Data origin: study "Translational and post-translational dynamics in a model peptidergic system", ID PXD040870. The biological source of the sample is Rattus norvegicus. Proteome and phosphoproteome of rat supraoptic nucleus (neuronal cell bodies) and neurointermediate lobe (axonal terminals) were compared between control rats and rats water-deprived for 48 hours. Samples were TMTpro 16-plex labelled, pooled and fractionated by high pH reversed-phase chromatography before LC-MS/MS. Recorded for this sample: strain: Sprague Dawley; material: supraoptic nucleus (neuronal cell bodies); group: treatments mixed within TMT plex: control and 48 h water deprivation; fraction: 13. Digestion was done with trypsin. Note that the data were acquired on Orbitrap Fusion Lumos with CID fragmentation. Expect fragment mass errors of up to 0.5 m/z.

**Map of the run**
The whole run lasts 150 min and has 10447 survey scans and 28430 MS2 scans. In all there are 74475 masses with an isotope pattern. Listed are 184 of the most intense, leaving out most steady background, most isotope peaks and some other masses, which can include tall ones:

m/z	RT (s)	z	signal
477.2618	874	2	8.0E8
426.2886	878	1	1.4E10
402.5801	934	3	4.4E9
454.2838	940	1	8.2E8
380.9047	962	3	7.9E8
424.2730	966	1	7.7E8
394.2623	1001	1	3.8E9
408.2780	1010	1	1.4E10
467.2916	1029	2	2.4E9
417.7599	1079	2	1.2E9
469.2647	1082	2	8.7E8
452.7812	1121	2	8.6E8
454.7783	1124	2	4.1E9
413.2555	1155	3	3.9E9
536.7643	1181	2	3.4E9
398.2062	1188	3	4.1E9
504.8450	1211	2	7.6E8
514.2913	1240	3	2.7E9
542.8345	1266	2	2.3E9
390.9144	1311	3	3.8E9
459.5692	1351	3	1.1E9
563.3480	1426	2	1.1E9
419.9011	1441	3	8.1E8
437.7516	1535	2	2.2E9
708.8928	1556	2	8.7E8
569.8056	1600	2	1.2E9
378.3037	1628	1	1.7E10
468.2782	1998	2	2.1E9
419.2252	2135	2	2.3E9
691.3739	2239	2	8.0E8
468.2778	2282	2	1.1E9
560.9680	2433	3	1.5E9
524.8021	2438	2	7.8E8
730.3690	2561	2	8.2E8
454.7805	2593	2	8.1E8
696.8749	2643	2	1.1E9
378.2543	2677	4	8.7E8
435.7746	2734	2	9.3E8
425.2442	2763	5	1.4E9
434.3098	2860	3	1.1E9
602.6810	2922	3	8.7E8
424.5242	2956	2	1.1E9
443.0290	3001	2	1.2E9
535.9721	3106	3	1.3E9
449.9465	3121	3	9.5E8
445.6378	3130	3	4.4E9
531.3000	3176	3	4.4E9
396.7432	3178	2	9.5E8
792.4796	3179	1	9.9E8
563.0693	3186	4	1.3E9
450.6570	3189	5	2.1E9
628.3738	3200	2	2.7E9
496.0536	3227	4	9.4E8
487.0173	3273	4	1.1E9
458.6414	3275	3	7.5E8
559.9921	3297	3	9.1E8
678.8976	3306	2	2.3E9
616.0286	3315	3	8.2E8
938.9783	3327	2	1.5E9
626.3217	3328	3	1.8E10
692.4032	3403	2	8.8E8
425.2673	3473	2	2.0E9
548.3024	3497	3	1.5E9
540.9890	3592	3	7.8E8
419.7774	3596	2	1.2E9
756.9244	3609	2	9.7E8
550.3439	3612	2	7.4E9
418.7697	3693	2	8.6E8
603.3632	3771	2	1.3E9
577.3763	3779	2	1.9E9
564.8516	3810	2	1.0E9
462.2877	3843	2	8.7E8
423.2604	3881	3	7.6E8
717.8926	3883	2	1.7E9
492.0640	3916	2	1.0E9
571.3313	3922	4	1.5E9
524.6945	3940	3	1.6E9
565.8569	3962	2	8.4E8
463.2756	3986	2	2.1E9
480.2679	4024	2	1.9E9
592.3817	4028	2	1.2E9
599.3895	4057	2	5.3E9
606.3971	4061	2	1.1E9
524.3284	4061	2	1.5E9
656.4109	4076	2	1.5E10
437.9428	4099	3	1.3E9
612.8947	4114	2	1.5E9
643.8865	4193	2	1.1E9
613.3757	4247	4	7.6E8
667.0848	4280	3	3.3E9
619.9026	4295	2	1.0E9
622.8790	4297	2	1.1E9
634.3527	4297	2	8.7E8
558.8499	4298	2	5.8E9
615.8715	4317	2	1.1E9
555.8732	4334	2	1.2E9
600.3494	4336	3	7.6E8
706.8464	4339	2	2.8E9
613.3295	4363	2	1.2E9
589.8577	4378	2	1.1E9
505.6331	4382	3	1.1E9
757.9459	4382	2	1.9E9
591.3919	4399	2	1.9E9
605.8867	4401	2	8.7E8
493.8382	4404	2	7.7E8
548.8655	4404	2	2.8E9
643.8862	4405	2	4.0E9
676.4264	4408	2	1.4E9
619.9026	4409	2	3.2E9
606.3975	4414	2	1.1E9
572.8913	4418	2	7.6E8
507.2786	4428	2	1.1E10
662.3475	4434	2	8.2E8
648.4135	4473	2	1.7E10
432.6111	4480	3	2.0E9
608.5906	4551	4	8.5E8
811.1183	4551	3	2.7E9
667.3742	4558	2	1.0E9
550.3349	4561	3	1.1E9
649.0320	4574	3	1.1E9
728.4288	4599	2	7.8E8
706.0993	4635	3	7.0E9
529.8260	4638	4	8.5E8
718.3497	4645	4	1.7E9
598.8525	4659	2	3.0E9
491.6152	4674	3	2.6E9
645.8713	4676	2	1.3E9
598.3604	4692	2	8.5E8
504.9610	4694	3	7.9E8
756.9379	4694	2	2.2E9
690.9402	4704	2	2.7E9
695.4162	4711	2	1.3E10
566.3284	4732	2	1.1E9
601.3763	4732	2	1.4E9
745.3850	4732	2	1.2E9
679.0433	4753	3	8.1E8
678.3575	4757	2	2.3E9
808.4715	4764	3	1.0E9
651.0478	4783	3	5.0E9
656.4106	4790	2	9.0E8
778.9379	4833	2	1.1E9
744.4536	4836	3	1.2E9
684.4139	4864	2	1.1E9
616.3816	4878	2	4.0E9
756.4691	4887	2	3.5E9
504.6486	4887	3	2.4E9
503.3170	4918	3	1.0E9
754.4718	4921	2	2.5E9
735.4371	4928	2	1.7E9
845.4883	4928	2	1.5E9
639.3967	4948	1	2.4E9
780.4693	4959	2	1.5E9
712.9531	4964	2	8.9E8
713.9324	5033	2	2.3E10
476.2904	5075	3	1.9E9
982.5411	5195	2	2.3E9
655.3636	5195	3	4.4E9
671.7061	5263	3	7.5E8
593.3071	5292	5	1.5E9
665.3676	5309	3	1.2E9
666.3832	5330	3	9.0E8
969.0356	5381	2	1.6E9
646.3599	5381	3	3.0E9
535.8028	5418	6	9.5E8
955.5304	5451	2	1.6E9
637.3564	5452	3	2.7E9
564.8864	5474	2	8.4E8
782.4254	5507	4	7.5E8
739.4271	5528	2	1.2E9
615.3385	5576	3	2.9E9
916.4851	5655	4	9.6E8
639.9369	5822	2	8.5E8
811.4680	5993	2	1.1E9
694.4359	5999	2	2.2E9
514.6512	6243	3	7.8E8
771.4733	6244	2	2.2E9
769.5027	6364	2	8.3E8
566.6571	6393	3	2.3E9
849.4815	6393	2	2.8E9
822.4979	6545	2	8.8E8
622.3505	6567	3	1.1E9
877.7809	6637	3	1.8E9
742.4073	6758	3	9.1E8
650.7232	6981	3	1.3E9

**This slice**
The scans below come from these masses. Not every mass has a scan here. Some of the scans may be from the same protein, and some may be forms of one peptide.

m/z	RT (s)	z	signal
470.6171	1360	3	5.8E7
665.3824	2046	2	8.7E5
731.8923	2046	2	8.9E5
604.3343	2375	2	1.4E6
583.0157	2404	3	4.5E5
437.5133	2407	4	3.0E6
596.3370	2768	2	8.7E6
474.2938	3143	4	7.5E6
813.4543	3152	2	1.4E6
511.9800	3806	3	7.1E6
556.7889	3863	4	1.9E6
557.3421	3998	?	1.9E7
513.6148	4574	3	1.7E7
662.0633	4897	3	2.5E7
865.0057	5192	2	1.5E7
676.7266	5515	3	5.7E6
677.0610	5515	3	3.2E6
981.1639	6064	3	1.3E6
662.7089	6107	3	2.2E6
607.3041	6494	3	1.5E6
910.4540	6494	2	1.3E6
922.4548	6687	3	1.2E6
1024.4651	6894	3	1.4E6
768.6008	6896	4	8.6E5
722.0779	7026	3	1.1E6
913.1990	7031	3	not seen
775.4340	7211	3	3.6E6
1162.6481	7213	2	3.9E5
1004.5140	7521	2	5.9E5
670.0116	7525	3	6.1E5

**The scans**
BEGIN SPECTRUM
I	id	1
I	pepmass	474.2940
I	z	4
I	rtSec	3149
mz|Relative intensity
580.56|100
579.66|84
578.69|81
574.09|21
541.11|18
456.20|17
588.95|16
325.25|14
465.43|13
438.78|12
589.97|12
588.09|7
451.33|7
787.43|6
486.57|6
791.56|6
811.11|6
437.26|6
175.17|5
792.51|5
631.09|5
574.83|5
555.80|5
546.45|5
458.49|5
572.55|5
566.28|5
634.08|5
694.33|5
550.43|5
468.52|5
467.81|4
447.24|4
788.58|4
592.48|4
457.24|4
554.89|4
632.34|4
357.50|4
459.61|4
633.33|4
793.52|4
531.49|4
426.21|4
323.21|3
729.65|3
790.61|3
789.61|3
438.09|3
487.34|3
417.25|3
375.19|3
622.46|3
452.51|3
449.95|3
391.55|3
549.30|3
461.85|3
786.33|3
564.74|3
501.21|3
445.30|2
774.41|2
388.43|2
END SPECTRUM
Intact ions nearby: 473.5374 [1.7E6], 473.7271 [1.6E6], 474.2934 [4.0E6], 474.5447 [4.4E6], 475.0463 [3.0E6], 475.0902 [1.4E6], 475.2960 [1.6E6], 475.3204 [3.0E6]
Best hit: (+304.21)-K(+304.21)RPPLQEYVR
Conf.: high
Explained peaks:
y1: 175.17
y3: 437.26
y4: 566.28
y5: 694.33
y9²⁺: 579.66
b8³⁺: 541.11
b9³⁺: 574.09

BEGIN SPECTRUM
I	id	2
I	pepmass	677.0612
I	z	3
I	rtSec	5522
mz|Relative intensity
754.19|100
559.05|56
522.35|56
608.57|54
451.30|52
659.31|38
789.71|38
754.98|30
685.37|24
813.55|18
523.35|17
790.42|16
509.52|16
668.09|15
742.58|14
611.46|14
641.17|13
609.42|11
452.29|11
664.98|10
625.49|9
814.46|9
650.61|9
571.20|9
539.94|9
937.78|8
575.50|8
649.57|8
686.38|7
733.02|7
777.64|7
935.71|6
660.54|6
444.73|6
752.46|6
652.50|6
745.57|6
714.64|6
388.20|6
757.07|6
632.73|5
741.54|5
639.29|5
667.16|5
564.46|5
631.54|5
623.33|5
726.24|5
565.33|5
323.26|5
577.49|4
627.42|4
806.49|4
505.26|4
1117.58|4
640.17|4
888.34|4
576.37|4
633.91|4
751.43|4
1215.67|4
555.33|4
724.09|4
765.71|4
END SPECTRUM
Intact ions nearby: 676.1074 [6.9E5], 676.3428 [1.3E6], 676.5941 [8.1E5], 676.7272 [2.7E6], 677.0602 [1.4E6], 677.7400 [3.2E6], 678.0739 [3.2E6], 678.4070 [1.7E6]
Best hit: (+304.21)-TSPLNAEVVQYAK(+304.21) selected as M+1
Conf.: fairly high
Explained peaks:
y1: 451.30
y2: 522.35
y3: 685.37
y4: 813.55
y7²⁺: 571.20
b6²⁺: 444.73
b7²⁺: 509.52
b8²⁺: 559.05
b9: 1215.67
b9²⁺: 608.57
b11²⁺: 754.19
b12²⁺: 789.71
y1 isotope: 452.29
y2 isotope: 523.35
y3 isotope: 686.38
y4 isotope: 814.46

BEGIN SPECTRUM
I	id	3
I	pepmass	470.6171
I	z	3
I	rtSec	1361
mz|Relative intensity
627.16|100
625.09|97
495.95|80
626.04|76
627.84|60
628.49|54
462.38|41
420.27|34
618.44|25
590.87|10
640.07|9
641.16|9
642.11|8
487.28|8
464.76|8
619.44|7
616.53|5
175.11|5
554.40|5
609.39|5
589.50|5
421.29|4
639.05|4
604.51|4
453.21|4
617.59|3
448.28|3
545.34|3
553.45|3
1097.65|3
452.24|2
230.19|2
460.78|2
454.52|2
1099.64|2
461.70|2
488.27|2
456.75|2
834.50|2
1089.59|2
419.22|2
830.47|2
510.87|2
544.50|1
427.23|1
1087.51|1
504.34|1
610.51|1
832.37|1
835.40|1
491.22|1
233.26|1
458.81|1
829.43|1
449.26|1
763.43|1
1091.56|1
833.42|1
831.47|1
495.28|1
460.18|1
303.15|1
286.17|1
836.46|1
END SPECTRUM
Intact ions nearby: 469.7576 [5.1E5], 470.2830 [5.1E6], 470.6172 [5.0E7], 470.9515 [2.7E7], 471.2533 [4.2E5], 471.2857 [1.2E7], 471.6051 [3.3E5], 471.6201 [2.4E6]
Best hit: (+304.21)-DAK(+304.21)PSQR
Conf.: fairly high
Explained peaks:
y1: 175.11
y4: 487.28
y6²⁺: 495.95
b1: 420.27
b3²⁺: 462.38
b5²⁺: 554.40
b6²⁺: 618.44
b5-H2O²⁺: 545.34
b6-H2O²⁺: 609.39
precursor-H2O³⁺: 464.76
b1 isotope: 421.29
y4 isotope: 488.27

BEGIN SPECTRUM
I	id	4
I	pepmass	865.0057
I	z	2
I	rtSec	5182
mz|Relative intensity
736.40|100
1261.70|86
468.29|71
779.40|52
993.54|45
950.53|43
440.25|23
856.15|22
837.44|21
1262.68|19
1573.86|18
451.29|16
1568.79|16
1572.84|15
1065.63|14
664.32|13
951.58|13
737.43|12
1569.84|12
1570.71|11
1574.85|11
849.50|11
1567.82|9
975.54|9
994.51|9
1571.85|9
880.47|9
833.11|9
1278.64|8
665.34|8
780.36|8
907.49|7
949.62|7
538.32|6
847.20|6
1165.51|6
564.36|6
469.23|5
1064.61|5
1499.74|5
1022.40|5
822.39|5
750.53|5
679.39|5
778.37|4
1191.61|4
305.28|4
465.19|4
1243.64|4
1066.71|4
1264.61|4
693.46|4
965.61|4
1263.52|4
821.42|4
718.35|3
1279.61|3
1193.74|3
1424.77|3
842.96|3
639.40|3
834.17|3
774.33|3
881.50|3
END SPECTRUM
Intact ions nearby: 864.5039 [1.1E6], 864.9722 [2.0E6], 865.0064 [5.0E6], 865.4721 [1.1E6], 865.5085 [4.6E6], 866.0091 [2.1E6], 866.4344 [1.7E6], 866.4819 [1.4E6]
Best hit: (+304.21)-YPVDTLPTSK(+304.21)
Conf.: high
Explained peaks:
y1: 451.29
y2: 538.32
y3: 639.40
y4: 736.40
y5: 849.50
y6: 950.53
y7: 1065.63
y9: 1261.70
b1: 468.29
b3: 664.32
b4: 779.40
b5: 880.47
b6: 993.54
b8: 1191.61
b9: 1278.64
y4-H2O: 718.35
y9-H2O: 1243.64
b6-H2O: 975.54
a1: 440.25
a6: 965.61
precursor-H2O²⁺: 856.15
b1 isotope: 469.23
y4 isotope: 737.43
b4 isotope: 780.36
b5 isotope: 881.50
y6 isotope: 951.58
b6 isotope: 994.51
y7 isotope: 1066.71
y9 isotope: 1262.68
b9 isotope: 1279.61

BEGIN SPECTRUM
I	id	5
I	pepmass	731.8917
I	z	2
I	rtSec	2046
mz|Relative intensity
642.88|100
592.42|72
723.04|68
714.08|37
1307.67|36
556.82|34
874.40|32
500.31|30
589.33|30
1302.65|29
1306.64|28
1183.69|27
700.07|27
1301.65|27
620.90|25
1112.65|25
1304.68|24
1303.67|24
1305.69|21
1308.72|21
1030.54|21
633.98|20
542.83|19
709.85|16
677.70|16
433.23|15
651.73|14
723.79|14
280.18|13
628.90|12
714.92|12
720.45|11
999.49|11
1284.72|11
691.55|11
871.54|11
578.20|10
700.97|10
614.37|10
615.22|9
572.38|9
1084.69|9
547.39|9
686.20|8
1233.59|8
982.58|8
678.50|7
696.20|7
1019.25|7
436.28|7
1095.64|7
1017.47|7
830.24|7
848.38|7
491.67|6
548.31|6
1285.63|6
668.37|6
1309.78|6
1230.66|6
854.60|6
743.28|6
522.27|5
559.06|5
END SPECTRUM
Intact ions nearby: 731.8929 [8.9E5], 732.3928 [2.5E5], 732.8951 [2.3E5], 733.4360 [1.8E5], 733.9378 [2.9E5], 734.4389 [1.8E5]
Best hit: (+304.21)-QRPGQQIATC(+57.02)
Conf.: high
Explained peaks:
y2: 280.18
y5: 592.42
y6: 720.45
y8: 874.40
y9: 1030.54
b1: 433.23
b2: 589.33
b5: 871.54
b5²⁺: 436.28
b6: 999.49
b6²⁺: 500.31
b7: 1112.65
b7²⁺: 556.82
b8: 1183.69
b9: 1284.72
b9²⁺: 642.88
b2-NH3: 572.38
b3-H2O: 668.37
b5-NH3: 854.60
b6-NH3: 982.58
b7-NH3: 1095.64
a7: 1084.69
precursor-H2O²⁺: 723.04
b9 isotope: 1285.63

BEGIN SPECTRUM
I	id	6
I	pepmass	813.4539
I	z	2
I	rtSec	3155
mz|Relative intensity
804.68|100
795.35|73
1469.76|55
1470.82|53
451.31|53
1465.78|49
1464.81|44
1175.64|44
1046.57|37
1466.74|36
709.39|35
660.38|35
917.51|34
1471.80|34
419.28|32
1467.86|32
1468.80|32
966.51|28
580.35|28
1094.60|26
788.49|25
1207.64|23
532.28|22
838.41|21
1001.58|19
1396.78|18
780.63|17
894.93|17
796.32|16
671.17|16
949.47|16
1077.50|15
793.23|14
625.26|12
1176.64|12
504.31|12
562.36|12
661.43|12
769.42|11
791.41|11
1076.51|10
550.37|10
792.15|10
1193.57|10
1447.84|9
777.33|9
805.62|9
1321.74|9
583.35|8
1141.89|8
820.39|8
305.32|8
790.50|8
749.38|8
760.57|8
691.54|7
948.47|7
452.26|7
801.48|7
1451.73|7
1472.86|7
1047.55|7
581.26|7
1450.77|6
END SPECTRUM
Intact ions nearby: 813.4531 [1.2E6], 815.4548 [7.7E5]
Best hit: (+304.21)-NLQQEEEK(+304.21)
Conf.: high
Explained peaks:
y1: 451.31
y2: 580.35
y3: 709.39
y4: 838.41
y5: 966.51
y6: 1094.60
y7: 1207.64
b1: 419.28
b2: 532.28
b3: 660.38
b4: 788.49
b5: 917.51
b6: 1046.57
b7: 1175.64
y2-H2O: 562.36
y3-H2O: 691.54
y4-H2O: 820.39
y5-H2O: 948.47
y5-NH3: 949.47
y6-H2O: 1076.51
y6-NH3: 1077.50
a2: 504.31
a4: 760.57
precursor-H2O²⁺: 804.68
y1 isotope: 452.26
y2 isotope: 581.26
b3 isotope: 661.43
b6 isotope: 1047.55
b7 isotope: 1176.64

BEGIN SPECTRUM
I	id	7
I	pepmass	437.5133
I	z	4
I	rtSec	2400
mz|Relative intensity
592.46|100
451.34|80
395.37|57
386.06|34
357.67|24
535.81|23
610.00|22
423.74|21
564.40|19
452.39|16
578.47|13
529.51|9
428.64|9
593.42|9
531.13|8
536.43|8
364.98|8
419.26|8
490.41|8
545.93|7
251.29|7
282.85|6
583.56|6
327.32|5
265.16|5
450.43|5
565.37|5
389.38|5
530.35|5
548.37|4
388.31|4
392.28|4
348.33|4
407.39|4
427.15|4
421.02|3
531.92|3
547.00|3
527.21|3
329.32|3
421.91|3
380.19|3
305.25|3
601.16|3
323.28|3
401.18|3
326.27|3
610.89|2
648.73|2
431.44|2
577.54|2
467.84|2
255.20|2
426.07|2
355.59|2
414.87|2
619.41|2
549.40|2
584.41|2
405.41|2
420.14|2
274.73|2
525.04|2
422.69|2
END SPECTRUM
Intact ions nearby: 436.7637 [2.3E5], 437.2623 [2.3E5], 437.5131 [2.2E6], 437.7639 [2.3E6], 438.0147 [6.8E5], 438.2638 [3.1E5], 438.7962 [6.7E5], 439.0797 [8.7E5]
Best hit: (+304.21)-SHQRPC(+57.02)LLK(+304.21)
Conf.: high
Explained peaks:
y1: 451.34
y2: 564.40
y4²⁺: 419.26
y7²⁺: 610.00
b1: 392.28
b2: 529.51
b6²⁺: 535.81
b6³⁺: 357.67
b7²⁺: 592.46
b7³⁺: 395.37
y1 isotope: 452.39
y2 isotope: 565.37

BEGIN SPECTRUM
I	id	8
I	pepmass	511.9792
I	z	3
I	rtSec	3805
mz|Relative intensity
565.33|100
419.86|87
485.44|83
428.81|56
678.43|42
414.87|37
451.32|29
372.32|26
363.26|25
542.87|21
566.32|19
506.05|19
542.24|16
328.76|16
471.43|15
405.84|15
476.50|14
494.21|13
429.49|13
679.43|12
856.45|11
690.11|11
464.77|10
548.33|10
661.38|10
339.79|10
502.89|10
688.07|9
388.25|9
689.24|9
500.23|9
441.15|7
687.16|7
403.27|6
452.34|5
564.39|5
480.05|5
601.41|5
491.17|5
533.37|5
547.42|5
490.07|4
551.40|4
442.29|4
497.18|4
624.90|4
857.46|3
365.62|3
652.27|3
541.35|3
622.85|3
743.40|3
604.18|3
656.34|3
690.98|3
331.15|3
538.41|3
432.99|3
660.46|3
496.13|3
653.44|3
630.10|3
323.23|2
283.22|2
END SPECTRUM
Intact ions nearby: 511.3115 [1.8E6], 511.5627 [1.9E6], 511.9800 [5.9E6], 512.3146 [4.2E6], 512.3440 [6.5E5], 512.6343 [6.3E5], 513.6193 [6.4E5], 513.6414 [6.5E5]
Best hit: (+304.21)-HVDSIINK(+304.21)
Conf.: high
Explained peaks:
y1: 451.32
y2: 565.33
y3: 678.43
y3²⁺: 339.79
b2: 541.35
b3: 656.34
b3²⁺: 328.76
b4: 743.40
b4²⁺: 372.32
b5: 856.45
b5²⁺: 428.81
b6²⁺: 485.44
b7²⁺: 542.24
y2-NH3: 548.33
y3-H2O: 660.46
y3-NH3: 661.38
b4-H2O²⁺: 363.26
b5-H2O²⁺: 419.86
b6-H2O²⁺: 476.50
precursor-H2O³⁺: 506.05
y1 isotope: 452.34
y2 isotope: 566.32
y3 isotope: 679.43
b5 isotope: 857.46

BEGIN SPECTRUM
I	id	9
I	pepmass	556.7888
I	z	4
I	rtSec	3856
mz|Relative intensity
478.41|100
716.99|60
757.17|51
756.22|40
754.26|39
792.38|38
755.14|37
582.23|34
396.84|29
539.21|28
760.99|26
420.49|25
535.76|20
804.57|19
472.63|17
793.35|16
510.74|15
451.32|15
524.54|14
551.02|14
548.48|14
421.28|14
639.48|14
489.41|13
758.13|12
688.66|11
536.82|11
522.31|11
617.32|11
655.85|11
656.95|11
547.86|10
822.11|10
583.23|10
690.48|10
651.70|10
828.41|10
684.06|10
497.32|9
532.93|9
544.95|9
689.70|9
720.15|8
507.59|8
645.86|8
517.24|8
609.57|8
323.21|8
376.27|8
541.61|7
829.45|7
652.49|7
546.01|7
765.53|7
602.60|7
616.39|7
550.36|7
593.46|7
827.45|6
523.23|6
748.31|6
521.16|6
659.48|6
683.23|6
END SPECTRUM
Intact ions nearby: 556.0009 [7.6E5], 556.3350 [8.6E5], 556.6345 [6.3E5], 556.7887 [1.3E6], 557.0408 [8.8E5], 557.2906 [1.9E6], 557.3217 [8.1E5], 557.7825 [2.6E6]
Best hit: (+304.21)-ALQSPEHHIDPIYEDR
Conf.: high
Explained peaks:
y4: 582.23
y6: 792.38
y12²⁺: 760.99
y13²⁺: 804.57
b1: 376.27
b2: 489.41
b3: 617.32
b9²⁺: 659.48
b10²⁺: 716.99
b10³⁺: 478.41
b11²⁺: 765.53
b12²⁺: 822.11
y8²⁺ or b11³⁺: 510.74
y4 isotope: 583.23
y6 isotope: 793.35

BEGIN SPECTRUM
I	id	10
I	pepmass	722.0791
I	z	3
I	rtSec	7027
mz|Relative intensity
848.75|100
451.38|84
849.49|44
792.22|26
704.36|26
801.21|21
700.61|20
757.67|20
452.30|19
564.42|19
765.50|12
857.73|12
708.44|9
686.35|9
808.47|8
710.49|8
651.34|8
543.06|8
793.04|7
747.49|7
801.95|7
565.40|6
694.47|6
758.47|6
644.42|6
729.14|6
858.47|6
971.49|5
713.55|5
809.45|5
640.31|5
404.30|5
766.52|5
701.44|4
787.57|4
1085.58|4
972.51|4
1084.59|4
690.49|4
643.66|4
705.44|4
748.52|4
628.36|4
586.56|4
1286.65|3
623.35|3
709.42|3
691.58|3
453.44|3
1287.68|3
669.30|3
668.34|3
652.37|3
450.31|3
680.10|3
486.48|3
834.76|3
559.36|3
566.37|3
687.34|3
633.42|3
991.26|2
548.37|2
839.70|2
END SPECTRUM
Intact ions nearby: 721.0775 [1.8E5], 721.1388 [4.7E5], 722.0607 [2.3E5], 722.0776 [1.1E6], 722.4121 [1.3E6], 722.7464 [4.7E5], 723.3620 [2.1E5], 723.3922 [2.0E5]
Best hit: (+304.21)-VFAN(+0.98)AYLSDLGGSIK(+304.21)
Conf.: medium
Explained peaks:
y1: 451.38
y2: 564.42
y3: 651.34
y4: 708.44
y5: 765.50
b1: 404.30
b5: 808.47
b6: 971.49
b7: 1084.59
b7²⁺: 543.06
b9: 1286.65
b10²⁺: 700.61
b12²⁺: 757.67
b13²⁺: 801.21
b14²⁺: 857.73
y3-H2O: 633.42
y4-H2O: 690.49
y5-H2O: 747.49
b14-H2O²⁺: 848.75
y1 isotope: 452.30
y2 isotope: 565.40
y3 isotope: 652.37
y5-H2O isotope: 748.52
y5 isotope: 766.52
b5 isotope: 809.45
b6 isotope: 972.51
b9 isotope: 1287.68

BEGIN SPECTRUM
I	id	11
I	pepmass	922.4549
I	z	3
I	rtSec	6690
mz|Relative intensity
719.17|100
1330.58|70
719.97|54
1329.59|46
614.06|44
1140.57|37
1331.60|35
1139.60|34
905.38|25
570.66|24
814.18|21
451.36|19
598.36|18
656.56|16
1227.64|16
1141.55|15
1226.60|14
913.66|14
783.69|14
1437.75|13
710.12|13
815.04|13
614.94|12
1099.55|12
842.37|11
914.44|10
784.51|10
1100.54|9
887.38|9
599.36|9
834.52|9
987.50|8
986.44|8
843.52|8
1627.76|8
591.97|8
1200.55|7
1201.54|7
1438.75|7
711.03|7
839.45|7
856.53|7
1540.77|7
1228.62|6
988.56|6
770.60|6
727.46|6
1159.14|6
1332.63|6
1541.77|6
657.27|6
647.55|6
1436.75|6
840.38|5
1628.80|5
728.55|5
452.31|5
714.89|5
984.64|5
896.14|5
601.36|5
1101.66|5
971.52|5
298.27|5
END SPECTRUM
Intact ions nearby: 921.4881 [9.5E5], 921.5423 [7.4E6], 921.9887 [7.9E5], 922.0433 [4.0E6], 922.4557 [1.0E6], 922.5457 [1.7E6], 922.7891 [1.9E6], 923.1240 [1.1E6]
Best hit: (+304.21)-TNDYDWTEPLSPAEDEFK(+304.21)
Conf.: high
Explained peaks:
y1: 451.36
y2: 598.36
y3: 727.46
y4: 842.37
y5: 971.52
y7: 1139.60
y8: 1226.60
y8²⁺: 614.06
y10: 1436.75
y10²⁺: 719.17
y11²⁺: 783.69
y14²⁺: 984.64
b6: 1099.55
b7: 1200.55
b8: 1329.59
b10²⁺: 770.60
b11²⁺: 814.18
y10-H2O²⁺: 710.12
y1 isotope: 452.31
y2 isotope: 599.36
b6 isotope: 1100.54

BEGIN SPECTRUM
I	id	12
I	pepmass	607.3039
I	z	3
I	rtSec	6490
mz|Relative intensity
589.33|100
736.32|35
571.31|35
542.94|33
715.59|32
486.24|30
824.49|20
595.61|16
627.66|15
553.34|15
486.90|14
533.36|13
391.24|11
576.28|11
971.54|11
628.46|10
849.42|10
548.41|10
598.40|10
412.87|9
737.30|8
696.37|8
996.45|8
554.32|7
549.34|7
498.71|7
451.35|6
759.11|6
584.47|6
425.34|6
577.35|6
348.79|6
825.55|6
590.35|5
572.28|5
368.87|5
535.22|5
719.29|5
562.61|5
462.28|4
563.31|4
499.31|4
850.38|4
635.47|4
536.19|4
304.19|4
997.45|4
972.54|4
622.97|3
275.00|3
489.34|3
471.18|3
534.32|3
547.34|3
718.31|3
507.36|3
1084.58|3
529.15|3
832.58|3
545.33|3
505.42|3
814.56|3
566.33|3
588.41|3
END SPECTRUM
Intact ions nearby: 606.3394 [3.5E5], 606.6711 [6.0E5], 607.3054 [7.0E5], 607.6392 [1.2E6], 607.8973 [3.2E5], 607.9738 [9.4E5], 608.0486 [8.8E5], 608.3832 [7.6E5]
Best hit: (+304.21)-DIYQFLC(+57.02)NASER
Conf.: high
Explained peaks:
y2: 304.19
y3: 391.24
y4: 462.28
y5: 576.28
y6: 736.32
y6²⁺: 368.87
y7: 849.42
y7²⁺: 425.34
y8: 996.45
y8²⁺: 498.71
b2: 533.36
b3: 696.37
b4: 824.49
b4²⁺: 412.87
b5: 971.54
b5²⁺: 486.24
b6: 1084.58
b6²⁺: 542.94
b7²⁺: 622.97
b9²⁺: 715.59
y6-H2O: 718.31
a2: 505.42
b2 isotope: 534.32
y6 isotope: 737.30
b4 isotope: 825.55
y7 isotope: 850.38
b5 isotope: 972.54
y8 isotope: 997.45

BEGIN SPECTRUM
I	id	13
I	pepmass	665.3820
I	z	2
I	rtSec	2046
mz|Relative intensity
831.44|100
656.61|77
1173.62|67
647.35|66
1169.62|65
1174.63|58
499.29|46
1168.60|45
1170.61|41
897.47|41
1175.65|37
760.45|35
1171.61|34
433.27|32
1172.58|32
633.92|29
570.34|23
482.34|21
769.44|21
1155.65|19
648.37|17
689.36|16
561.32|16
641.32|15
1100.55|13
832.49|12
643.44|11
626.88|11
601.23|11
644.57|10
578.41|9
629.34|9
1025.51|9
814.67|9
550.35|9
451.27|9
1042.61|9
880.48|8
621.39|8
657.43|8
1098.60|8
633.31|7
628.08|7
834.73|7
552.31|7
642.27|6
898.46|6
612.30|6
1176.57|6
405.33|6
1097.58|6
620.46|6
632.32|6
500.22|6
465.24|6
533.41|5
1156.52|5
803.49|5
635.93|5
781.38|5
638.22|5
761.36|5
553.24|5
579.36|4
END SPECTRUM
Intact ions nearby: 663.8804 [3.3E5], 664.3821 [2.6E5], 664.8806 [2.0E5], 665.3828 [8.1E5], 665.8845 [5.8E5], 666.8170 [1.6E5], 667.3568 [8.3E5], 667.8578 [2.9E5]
Best hit: (+304.21)-QQQAAPNLR
Conf.: high
Explained peaks:
y4: 499.29
y5: 570.34
y6: 641.32
y7: 769.44
y8: 897.47
b1: 433.27
b2: 561.32
b3: 689.36
b4: 760.45
b5: 831.44
b7: 1042.61
b8: 1155.65
y4-NH3: 482.34
y5-H2O: 552.31
y8-NH3: 880.48
b7-NH3: 1025.51
a1: 405.33
a2: 533.41
a5: 803.49
precursor-H2O²⁺: 656.61
y4 isotope: 500.22
y6 isotope: 642.27
b4 isotope: 761.36
b5 isotope: 832.49
y8 isotope: 898.46
b8 isotope: 1156.52

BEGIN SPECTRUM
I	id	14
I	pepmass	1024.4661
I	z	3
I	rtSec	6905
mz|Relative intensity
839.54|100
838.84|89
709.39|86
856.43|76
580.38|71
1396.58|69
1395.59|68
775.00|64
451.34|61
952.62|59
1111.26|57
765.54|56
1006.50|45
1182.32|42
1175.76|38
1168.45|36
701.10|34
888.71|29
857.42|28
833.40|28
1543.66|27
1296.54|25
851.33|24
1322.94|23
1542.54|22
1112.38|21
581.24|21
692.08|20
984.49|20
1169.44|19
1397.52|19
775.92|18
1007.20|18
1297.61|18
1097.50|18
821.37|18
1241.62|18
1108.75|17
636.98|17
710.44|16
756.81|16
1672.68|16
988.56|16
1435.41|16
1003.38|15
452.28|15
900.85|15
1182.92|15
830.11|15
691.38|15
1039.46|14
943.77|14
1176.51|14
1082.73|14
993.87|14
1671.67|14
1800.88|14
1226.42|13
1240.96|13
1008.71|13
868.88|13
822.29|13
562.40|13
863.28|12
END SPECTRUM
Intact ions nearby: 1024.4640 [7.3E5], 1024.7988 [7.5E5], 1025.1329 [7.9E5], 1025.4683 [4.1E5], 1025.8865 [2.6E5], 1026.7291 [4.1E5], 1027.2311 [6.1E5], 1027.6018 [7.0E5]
Best hit: TTPQYMEGMEQVFEQC(+57.02)QQFEEK(+304.21)
Conf.: high
Explained peaks:
y1: 451.34
y2: 580.38
y3: 709.39
y4: 856.43
y5: 984.49
y7²⁺: 636.98
y8²⁺: 701.10
y9²⁺: 765.54
y10²⁺: 838.84
y11²⁺: 888.71
y12²⁺: 952.62
y14²⁺: 1082.73
y15²⁺: 1111.26
y16²⁺: 1175.76
y17²⁺: 1240.96
y18²⁺: 1322.94
y20²⁺: 1435.41
b7: 851.33
b9: 1039.46
b10: 1168.45
b11: 1296.54
b12: 1395.59
b13: 1542.54
b14: 1671.67
b15²⁺: 900.85
b18²⁺: 1108.75
b19²⁺: 1182.32
y2-H2O: 562.40
y3-H2O: 691.38
b7-H2O: 833.40
y1 isotope: 452.28
y2 isotope: 581.24
y3 isotope: 710.44
y4 isotope: 857.42
b10 isotope: 1169.44
b11 isotope: 1297.61
b12 isotope: 1396.58
b14 isotope: 1672.68

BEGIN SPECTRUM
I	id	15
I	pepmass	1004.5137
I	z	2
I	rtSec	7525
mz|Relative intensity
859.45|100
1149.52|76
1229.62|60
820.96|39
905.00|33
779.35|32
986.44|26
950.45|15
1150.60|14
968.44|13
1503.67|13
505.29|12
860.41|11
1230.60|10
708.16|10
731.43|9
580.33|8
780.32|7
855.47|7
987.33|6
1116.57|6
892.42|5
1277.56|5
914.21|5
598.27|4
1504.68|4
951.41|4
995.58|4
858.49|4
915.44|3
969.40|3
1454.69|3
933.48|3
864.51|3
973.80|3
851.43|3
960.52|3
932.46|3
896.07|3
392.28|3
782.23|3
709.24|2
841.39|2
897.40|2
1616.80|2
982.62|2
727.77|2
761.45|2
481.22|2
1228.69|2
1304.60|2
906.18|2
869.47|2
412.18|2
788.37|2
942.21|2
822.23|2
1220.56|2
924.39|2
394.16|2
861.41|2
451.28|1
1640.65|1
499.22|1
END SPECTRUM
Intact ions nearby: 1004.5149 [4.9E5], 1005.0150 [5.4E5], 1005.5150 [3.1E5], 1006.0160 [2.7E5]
Best hit: (+304.21)-SLPEGAPC(+57.02)LPQWSVY
Conf.: high
Explained peaks:
y6: 779.35
y7: 892.42
y9: 1149.52
y10: 1220.56
y11: 1277.56
y13: 1503.67
y14: 1616.80
b1: 392.28
b2: 505.29
b4: 731.43
b5: 788.37
b6: 859.45
b8: 1116.57
b9: 1229.62
b11: 1454.69
y6-H2O: 761.45
b6-H2O: 841.39
precursor-H2O²⁺: 995.58
y6 isotope: 780.32
b6 isotope: 860.41
y9 isotope: 1150.60
b9 isotope: 1230.60
y13 isotope: 1504.68

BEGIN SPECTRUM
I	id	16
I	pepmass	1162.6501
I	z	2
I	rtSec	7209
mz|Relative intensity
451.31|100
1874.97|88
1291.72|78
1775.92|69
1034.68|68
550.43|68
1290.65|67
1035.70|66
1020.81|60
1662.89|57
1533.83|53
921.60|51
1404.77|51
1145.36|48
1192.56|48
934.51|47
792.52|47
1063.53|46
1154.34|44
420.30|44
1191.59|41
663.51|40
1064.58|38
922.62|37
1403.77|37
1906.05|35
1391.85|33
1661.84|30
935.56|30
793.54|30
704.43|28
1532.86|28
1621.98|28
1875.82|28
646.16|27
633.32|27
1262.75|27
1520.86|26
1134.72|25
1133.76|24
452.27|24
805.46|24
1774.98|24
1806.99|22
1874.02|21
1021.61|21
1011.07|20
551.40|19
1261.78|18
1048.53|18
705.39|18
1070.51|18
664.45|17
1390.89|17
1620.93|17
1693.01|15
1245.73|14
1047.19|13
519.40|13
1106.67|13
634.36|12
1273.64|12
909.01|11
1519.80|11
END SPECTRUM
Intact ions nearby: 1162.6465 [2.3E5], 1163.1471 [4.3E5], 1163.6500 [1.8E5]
Best hit: (+304.21)-DVNATEEQVLEEIVK(+304.21)
Conf.: high
Explained peaks:
y1: 451.31
y2: 550.43
y3: 663.51
y4: 792.52
y5: 921.60
y6: 1034.68
y7: 1133.76
y8: 1261.78
y9: 1390.89
y10: 1519.80
y11: 1620.93
b1: 420.30
b2: 519.40
b3: 633.32
b4: 704.43
b5: 805.46
b6: 934.51
b7: 1063.53
b8: 1191.59
b9: 1290.65
b10: 1403.77
b11: 1532.86
b12: 1661.84
b13: 1774.98
b14: 1874.02
b9-NH3: 1273.64
y1 isotope: 452.27
y2 isotope: 551.40
b3 isotope: 634.36
y3 isotope: 664.45
y4 isotope: 793.54
y5 isotope: 922.62
b6 isotope: 935.56
b7 isotope: 1064.58

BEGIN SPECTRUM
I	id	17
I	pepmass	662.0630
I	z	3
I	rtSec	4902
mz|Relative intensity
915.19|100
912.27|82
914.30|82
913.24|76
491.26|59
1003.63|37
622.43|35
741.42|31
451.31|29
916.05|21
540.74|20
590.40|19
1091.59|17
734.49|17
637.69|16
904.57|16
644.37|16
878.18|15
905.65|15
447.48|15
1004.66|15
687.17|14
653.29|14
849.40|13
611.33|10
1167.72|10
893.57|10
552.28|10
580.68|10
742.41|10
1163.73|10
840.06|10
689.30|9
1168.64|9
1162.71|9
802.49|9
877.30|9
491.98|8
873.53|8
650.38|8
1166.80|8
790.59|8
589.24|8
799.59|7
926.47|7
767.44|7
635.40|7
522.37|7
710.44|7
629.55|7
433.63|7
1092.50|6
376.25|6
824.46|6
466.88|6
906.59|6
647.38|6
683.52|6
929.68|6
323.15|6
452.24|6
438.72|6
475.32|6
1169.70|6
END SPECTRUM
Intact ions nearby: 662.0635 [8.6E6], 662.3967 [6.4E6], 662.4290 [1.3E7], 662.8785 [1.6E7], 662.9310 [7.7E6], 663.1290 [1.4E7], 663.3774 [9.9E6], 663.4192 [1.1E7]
Best hit: (+304.21)-K(+304.21)EDVYPVGTVLR
Conf.: high
Explained peaks:
y6: 644.37
y7: 741.42
y8: 904.57
y9: 1003.63
b3²⁺: 491.26
b4²⁺: 540.74
b5²⁺: 622.43
b9²⁺: 799.59
b9-H2O²⁺: 790.59
b10-H2O²⁺: 840.06
b10²⁺ or b2-NH3: 849.40
y7 isotope: 742.41
y9 isotope: 1004.66

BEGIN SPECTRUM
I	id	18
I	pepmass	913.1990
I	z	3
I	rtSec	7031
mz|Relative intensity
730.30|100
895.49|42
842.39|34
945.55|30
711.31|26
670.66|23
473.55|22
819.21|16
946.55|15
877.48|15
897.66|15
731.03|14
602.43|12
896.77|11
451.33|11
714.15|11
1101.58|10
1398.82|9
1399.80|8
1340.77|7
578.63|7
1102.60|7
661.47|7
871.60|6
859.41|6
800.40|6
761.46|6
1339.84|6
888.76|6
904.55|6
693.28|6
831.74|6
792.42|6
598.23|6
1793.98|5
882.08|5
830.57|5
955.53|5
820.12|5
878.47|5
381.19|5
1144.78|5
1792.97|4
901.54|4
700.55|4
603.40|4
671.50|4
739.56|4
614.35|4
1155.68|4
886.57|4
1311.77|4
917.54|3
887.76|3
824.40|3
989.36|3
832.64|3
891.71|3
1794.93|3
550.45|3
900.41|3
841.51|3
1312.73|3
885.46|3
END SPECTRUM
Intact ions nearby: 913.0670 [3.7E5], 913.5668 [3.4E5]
Best hit: (+304.21)-LALPMSPSPLSPSPIPSPNVK(+304.21)
Conf.: high
Explained peaks:
y1: 451.33
y2: 550.45
y4: 761.46
y6: 945.55
y6²⁺: 473.55
y8: 1155.68
y10: 1339.84
y10²⁺: 670.66
y11²⁺: 714.15
y13²⁺: 819.21
b3: 602.43
b6: 917.54
b8: 1101.58
b10: 1311.77
b11: 1398.82
b15: 1792.97
b15²⁺: 896.77
y10-H2O²⁺: 661.47
b12-H2O²⁺: 739.56
b3 isotope: 603.40
y6 isotope: 946.55
b8 isotope: 1102.60
b10 isotope: 1312.73
b11 isotope: 1399.80
b15 isotope: 1793.98

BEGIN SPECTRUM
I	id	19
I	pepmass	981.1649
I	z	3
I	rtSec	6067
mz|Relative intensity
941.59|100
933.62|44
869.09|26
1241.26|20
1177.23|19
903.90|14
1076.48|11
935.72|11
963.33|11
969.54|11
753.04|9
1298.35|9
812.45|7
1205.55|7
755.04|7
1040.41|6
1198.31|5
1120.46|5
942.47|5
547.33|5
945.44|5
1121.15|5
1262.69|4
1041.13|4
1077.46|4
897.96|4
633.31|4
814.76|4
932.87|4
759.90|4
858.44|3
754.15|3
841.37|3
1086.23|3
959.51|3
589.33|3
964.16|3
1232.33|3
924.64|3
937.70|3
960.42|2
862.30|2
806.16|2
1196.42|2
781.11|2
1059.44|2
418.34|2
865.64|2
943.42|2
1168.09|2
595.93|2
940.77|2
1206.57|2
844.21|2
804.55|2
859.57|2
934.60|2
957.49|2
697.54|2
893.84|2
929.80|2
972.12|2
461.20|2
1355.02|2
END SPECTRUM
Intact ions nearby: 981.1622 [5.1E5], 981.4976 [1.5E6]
Best hit: (+304.21)-LEGGK(+304.21)GDQDDLEVN(+0.98)C(+57.02)LQNNLT
Conf.: high
Explained peaks:
y4: 461.20
y5: 589.33
y7: 862.30
y9: 1076.48
y10: 1205.55
y19²⁺: 1198.31
y20²⁺: 1262.69
b1: 418.34
b10²⁺: 812.45
b11²⁺: 869.09
b12²⁺: 933.62
b16²⁺: 1177.23
b17²⁺: 1241.26
b18²⁺: 1298.35
y8-H2O: 959.51
y9-NH3: 1059.44
y9 isotope: 1077.46
y10 isotope: 1206.57

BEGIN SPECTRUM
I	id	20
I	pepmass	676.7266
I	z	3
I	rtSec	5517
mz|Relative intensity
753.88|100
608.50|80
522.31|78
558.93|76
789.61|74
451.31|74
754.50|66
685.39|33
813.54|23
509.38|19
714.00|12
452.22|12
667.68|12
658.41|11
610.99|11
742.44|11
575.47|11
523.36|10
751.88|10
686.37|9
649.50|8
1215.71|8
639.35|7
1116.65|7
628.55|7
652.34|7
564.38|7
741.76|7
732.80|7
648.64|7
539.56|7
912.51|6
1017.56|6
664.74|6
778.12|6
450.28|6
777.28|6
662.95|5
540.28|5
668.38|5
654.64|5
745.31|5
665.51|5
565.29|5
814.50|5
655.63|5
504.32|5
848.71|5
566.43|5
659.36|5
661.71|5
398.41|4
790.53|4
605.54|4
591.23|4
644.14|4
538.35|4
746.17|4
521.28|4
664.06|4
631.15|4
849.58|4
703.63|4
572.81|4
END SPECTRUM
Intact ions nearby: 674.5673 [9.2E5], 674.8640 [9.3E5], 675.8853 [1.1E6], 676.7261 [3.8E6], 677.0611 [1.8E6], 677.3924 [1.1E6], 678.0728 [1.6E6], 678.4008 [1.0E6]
Best hit: (+304.21)-TSPLNAEVVQYAK(+304.21)
Conf.: high
Explained peaks:
y1: 451.31
y2: 522.31
y3: 685.39
y4: 813.54
y5: 912.51
b7: 1017.56
b7²⁺: 509.38
b8: 1116.65
b8²⁺: 558.93
b9: 1215.71
b9²⁺: 608.50
b11²⁺: 753.88
b12²⁺: 789.61
y2-H2O: 504.32
y3-NH3: 668.38
y1 isotope: 452.22
y2 isotope: 523.36
y3 isotope: 686.37
y4 isotope: 814.50

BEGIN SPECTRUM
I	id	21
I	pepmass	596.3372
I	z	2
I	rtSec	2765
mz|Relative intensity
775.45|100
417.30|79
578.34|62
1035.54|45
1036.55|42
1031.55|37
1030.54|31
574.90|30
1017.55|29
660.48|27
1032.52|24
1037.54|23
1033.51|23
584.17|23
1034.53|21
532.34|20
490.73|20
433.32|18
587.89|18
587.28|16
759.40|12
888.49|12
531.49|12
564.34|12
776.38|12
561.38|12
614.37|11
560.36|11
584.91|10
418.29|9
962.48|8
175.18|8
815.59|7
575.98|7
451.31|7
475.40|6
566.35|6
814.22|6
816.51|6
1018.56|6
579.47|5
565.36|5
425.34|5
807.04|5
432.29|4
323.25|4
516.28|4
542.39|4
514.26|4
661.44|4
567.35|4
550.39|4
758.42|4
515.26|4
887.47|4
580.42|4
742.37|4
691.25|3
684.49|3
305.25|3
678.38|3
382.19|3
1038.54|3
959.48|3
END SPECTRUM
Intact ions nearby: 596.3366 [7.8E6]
Best hit: (+304.21)-QVQDLER
Conf.: high
Explained peaks:
y1: 175.18
y3: 417.30
y6: 759.40
b1: 433.32
b4: 775.45
b5: 888.49
b6: 1017.55
y6-NH3: 742.37
b4-NH3: 758.42
y4 or b2: 532.34
b3 or y5: 660.48
precursor-H2O²⁺: 587.28
y3 isotope: 418.29
b4 isotope: 776.38
b6 isotope: 1018.56

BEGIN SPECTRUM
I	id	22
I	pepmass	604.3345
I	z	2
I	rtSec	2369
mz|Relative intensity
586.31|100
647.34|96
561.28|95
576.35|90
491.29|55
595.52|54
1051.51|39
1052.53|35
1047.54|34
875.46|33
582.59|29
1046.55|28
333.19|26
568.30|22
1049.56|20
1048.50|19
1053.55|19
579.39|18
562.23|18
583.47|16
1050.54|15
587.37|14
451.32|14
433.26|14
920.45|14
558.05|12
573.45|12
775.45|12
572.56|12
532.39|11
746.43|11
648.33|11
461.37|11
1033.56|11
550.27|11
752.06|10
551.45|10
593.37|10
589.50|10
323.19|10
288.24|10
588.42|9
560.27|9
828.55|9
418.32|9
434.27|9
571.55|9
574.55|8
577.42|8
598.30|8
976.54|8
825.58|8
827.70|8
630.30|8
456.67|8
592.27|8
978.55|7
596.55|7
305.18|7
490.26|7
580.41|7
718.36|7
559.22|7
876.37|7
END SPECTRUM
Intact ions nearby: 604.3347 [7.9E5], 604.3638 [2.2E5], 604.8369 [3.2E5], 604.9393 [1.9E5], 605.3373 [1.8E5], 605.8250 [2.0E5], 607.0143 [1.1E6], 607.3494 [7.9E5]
Best hit: (+304.21)-QVDVETGR
Conf.: high
Explained peaks:
y3: 333.19
y5: 561.28
y7: 775.45
b1: 433.26
b2: 532.39
b3: 647.34
b4: 746.43
b5: 875.46
b6: 976.54
b7: 1033.56
b3-NH3: 630.30
a4: 718.36
precursor-H2O²⁺: 595.52
y5 isotope: 562.23
b3 isotope: 648.33
b5 isotope: 876.37

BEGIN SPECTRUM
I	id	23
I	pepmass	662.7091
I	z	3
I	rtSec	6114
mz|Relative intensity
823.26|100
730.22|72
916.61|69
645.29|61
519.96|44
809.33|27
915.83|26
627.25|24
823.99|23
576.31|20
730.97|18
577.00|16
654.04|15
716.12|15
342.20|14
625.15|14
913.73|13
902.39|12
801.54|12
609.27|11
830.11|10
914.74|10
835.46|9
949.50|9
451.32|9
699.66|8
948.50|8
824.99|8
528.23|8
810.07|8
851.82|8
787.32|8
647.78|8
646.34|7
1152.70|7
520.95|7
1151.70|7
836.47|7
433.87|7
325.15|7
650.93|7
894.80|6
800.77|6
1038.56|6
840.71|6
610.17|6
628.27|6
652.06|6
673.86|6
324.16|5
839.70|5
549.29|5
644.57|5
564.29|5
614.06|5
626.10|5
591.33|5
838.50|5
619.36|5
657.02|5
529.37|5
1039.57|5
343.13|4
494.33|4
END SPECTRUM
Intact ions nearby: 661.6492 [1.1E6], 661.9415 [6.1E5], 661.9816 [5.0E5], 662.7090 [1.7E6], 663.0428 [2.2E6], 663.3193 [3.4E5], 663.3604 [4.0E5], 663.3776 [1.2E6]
Best hit: (+304.21)-K(+304.21)EGDLPPLWWH
Conf.: high
Explained peaks:
y2: 342.20
y3: 528.23
y6: 835.46
y7: 948.50
b2²⁺: 433.87
b4: 1038.56
b4²⁺: 519.96
b5: 1151.70
b5²⁺: 576.31
b8²⁺: 730.22
b9²⁺: 823.26
b10²⁺: 915.83
y2-H2O: 324.16
a2: 838.50
b6²⁺ or y10²⁺: 625.15
b4 isotope: 1039.57

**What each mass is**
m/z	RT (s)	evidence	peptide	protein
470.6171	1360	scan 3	(+304.21)-DAK(+304.21)PSQR	Map7d1
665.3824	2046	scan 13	(+304.21)-QQQAAPNLR	Bms1
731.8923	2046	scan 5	(+304.21)-QRPGQQIATC(+57.02)	Csde1
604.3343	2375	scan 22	(+304.21)-QVDVETGR	Bms1
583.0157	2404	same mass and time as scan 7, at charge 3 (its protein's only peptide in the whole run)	(+304.21)-SHQRPC(+57.02)LLK(+304.21)	Aldh3a2 (rests on one peptide)
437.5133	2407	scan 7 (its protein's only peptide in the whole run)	(+304.21)-SHQRPC(+57.02)LLK(+304.21)	Aldh3a2 (rests on one peptide)
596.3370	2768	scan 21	(+304.21)-QVQDLER	Upf2
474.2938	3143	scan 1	(+304.21)-K(+304.21)RPPLQEYVR	Upf2
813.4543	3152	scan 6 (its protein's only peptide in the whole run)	(+304.21)-NLQQEEEK(+304.21)	Unc80 (rests on one peptide)
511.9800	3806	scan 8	(+304.21)-HVDSIINK(+304.21)	Map7d1
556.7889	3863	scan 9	(+304.21)-ALQSPEHHIDPIYEDR	Ctnnd2
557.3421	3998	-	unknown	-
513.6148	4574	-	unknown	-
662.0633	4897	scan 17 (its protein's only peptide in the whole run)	(+304.21)-K(+304.21)EDVYPVGTVLR	C4bpa (rests on one peptide)
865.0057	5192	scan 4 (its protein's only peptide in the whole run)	(+304.21)-YPVDTLPTSK(+304.21)	Lclat1 (rests on one peptide)
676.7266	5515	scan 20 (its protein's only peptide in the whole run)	(+304.21)-TSPLNAEVVQYAK(+304.21)	Fbxl4 (rests on one peptide)
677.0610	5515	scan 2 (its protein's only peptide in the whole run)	(+304.21)-TSPLNAEVVQYAK(+304.21) selected as M+1	Fbxl4 (rests on one peptide)
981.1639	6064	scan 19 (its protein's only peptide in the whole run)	(+304.21)-LEGGK(+304.21)GDQDDLEVN(+0.98)C(+57.02)LQNNLT	Cspg5 (rests on one peptide)
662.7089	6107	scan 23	(+304.21)-K(+304.21)EGDLPPLWWH	Ndufb9
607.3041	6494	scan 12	(+304.21)-DIYQFLC(+57.02)NASER	Tnfrsf21
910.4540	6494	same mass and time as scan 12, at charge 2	(+304.21)-DIYQFLC(+57.02)NASER	Tnfrsf21
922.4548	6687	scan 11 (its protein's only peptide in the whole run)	(+304.21)-TNDYDWTEPLSPAEDEFK(+304.21)	Dpp9 (rests on one peptide)
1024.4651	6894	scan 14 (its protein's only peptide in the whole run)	TTPQYMEGMEQVFEQC(+57.02)QQFEEK(+304.21)	Pacsin1 (rests on one peptide)
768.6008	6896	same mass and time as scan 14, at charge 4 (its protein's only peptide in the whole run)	TTPQYMEGMEQVFEQC(+57.02)QQFEEK(+304.21)	Pacsin1 (rests on one peptide)
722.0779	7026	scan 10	(+304.21)-VFAN(+0.98)AYLSDLGGSIK(+304.21) (uncertain)	Aldh1a1, if the peptide is right
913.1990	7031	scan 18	(+304.21)-LALPMSPSPLSPSPIPSPNVK(+304.21)	Tnfrsf21
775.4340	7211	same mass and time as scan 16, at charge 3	(+304.21)-DVNATEEQVLEEIVK(+304.21)	Acss3
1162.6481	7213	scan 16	(+304.21)-DVNATEEQVLEEIVK(+304.21)	Acss3
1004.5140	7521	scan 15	(+304.21)-SLPEGAPC(+57.02)LPQWSVY	Ctnnd2
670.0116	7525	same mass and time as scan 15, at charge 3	(+304.21)-SLPEGAPC(+57.02)LPQWSVY	Ctnnd2

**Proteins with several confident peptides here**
- Scans 1 and 21: 2 peptides of UPF2, regulator of nonsense mediated mRNA decay (Upf2, A0ABK0L3P4). These scans cover residues 773-782 and 1005-1011 of its 1277 residues.
- Scans 3 and 8: 2 peptides of MAP7 domain-containing protein 1 (Map7d1, A0A8I5ZM56). These scans cover residues 107-113 and 263-270 of its 849 residues.
- Scans 9 and 15: 2 peptides of Catenin delta 2 (Ctnnd2, F1M787). These scans cover residues 409-424 and 891-905 of its 1247 residues.
- Scans 12 and 18: 2 peptides of Tumor necrosis factor receptor superfamily member 21 (Tnfrsf21, D3ZF92). These scans cover residues 432-443 and 509-529 of its 655 residues.
- Scans 13 and 22: 2 peptides of BMS1 ribosome biogenesis factor (Bms1, A0A096MJ94). These scans cover residues 421-428 and 682-690 of its 1282 residues.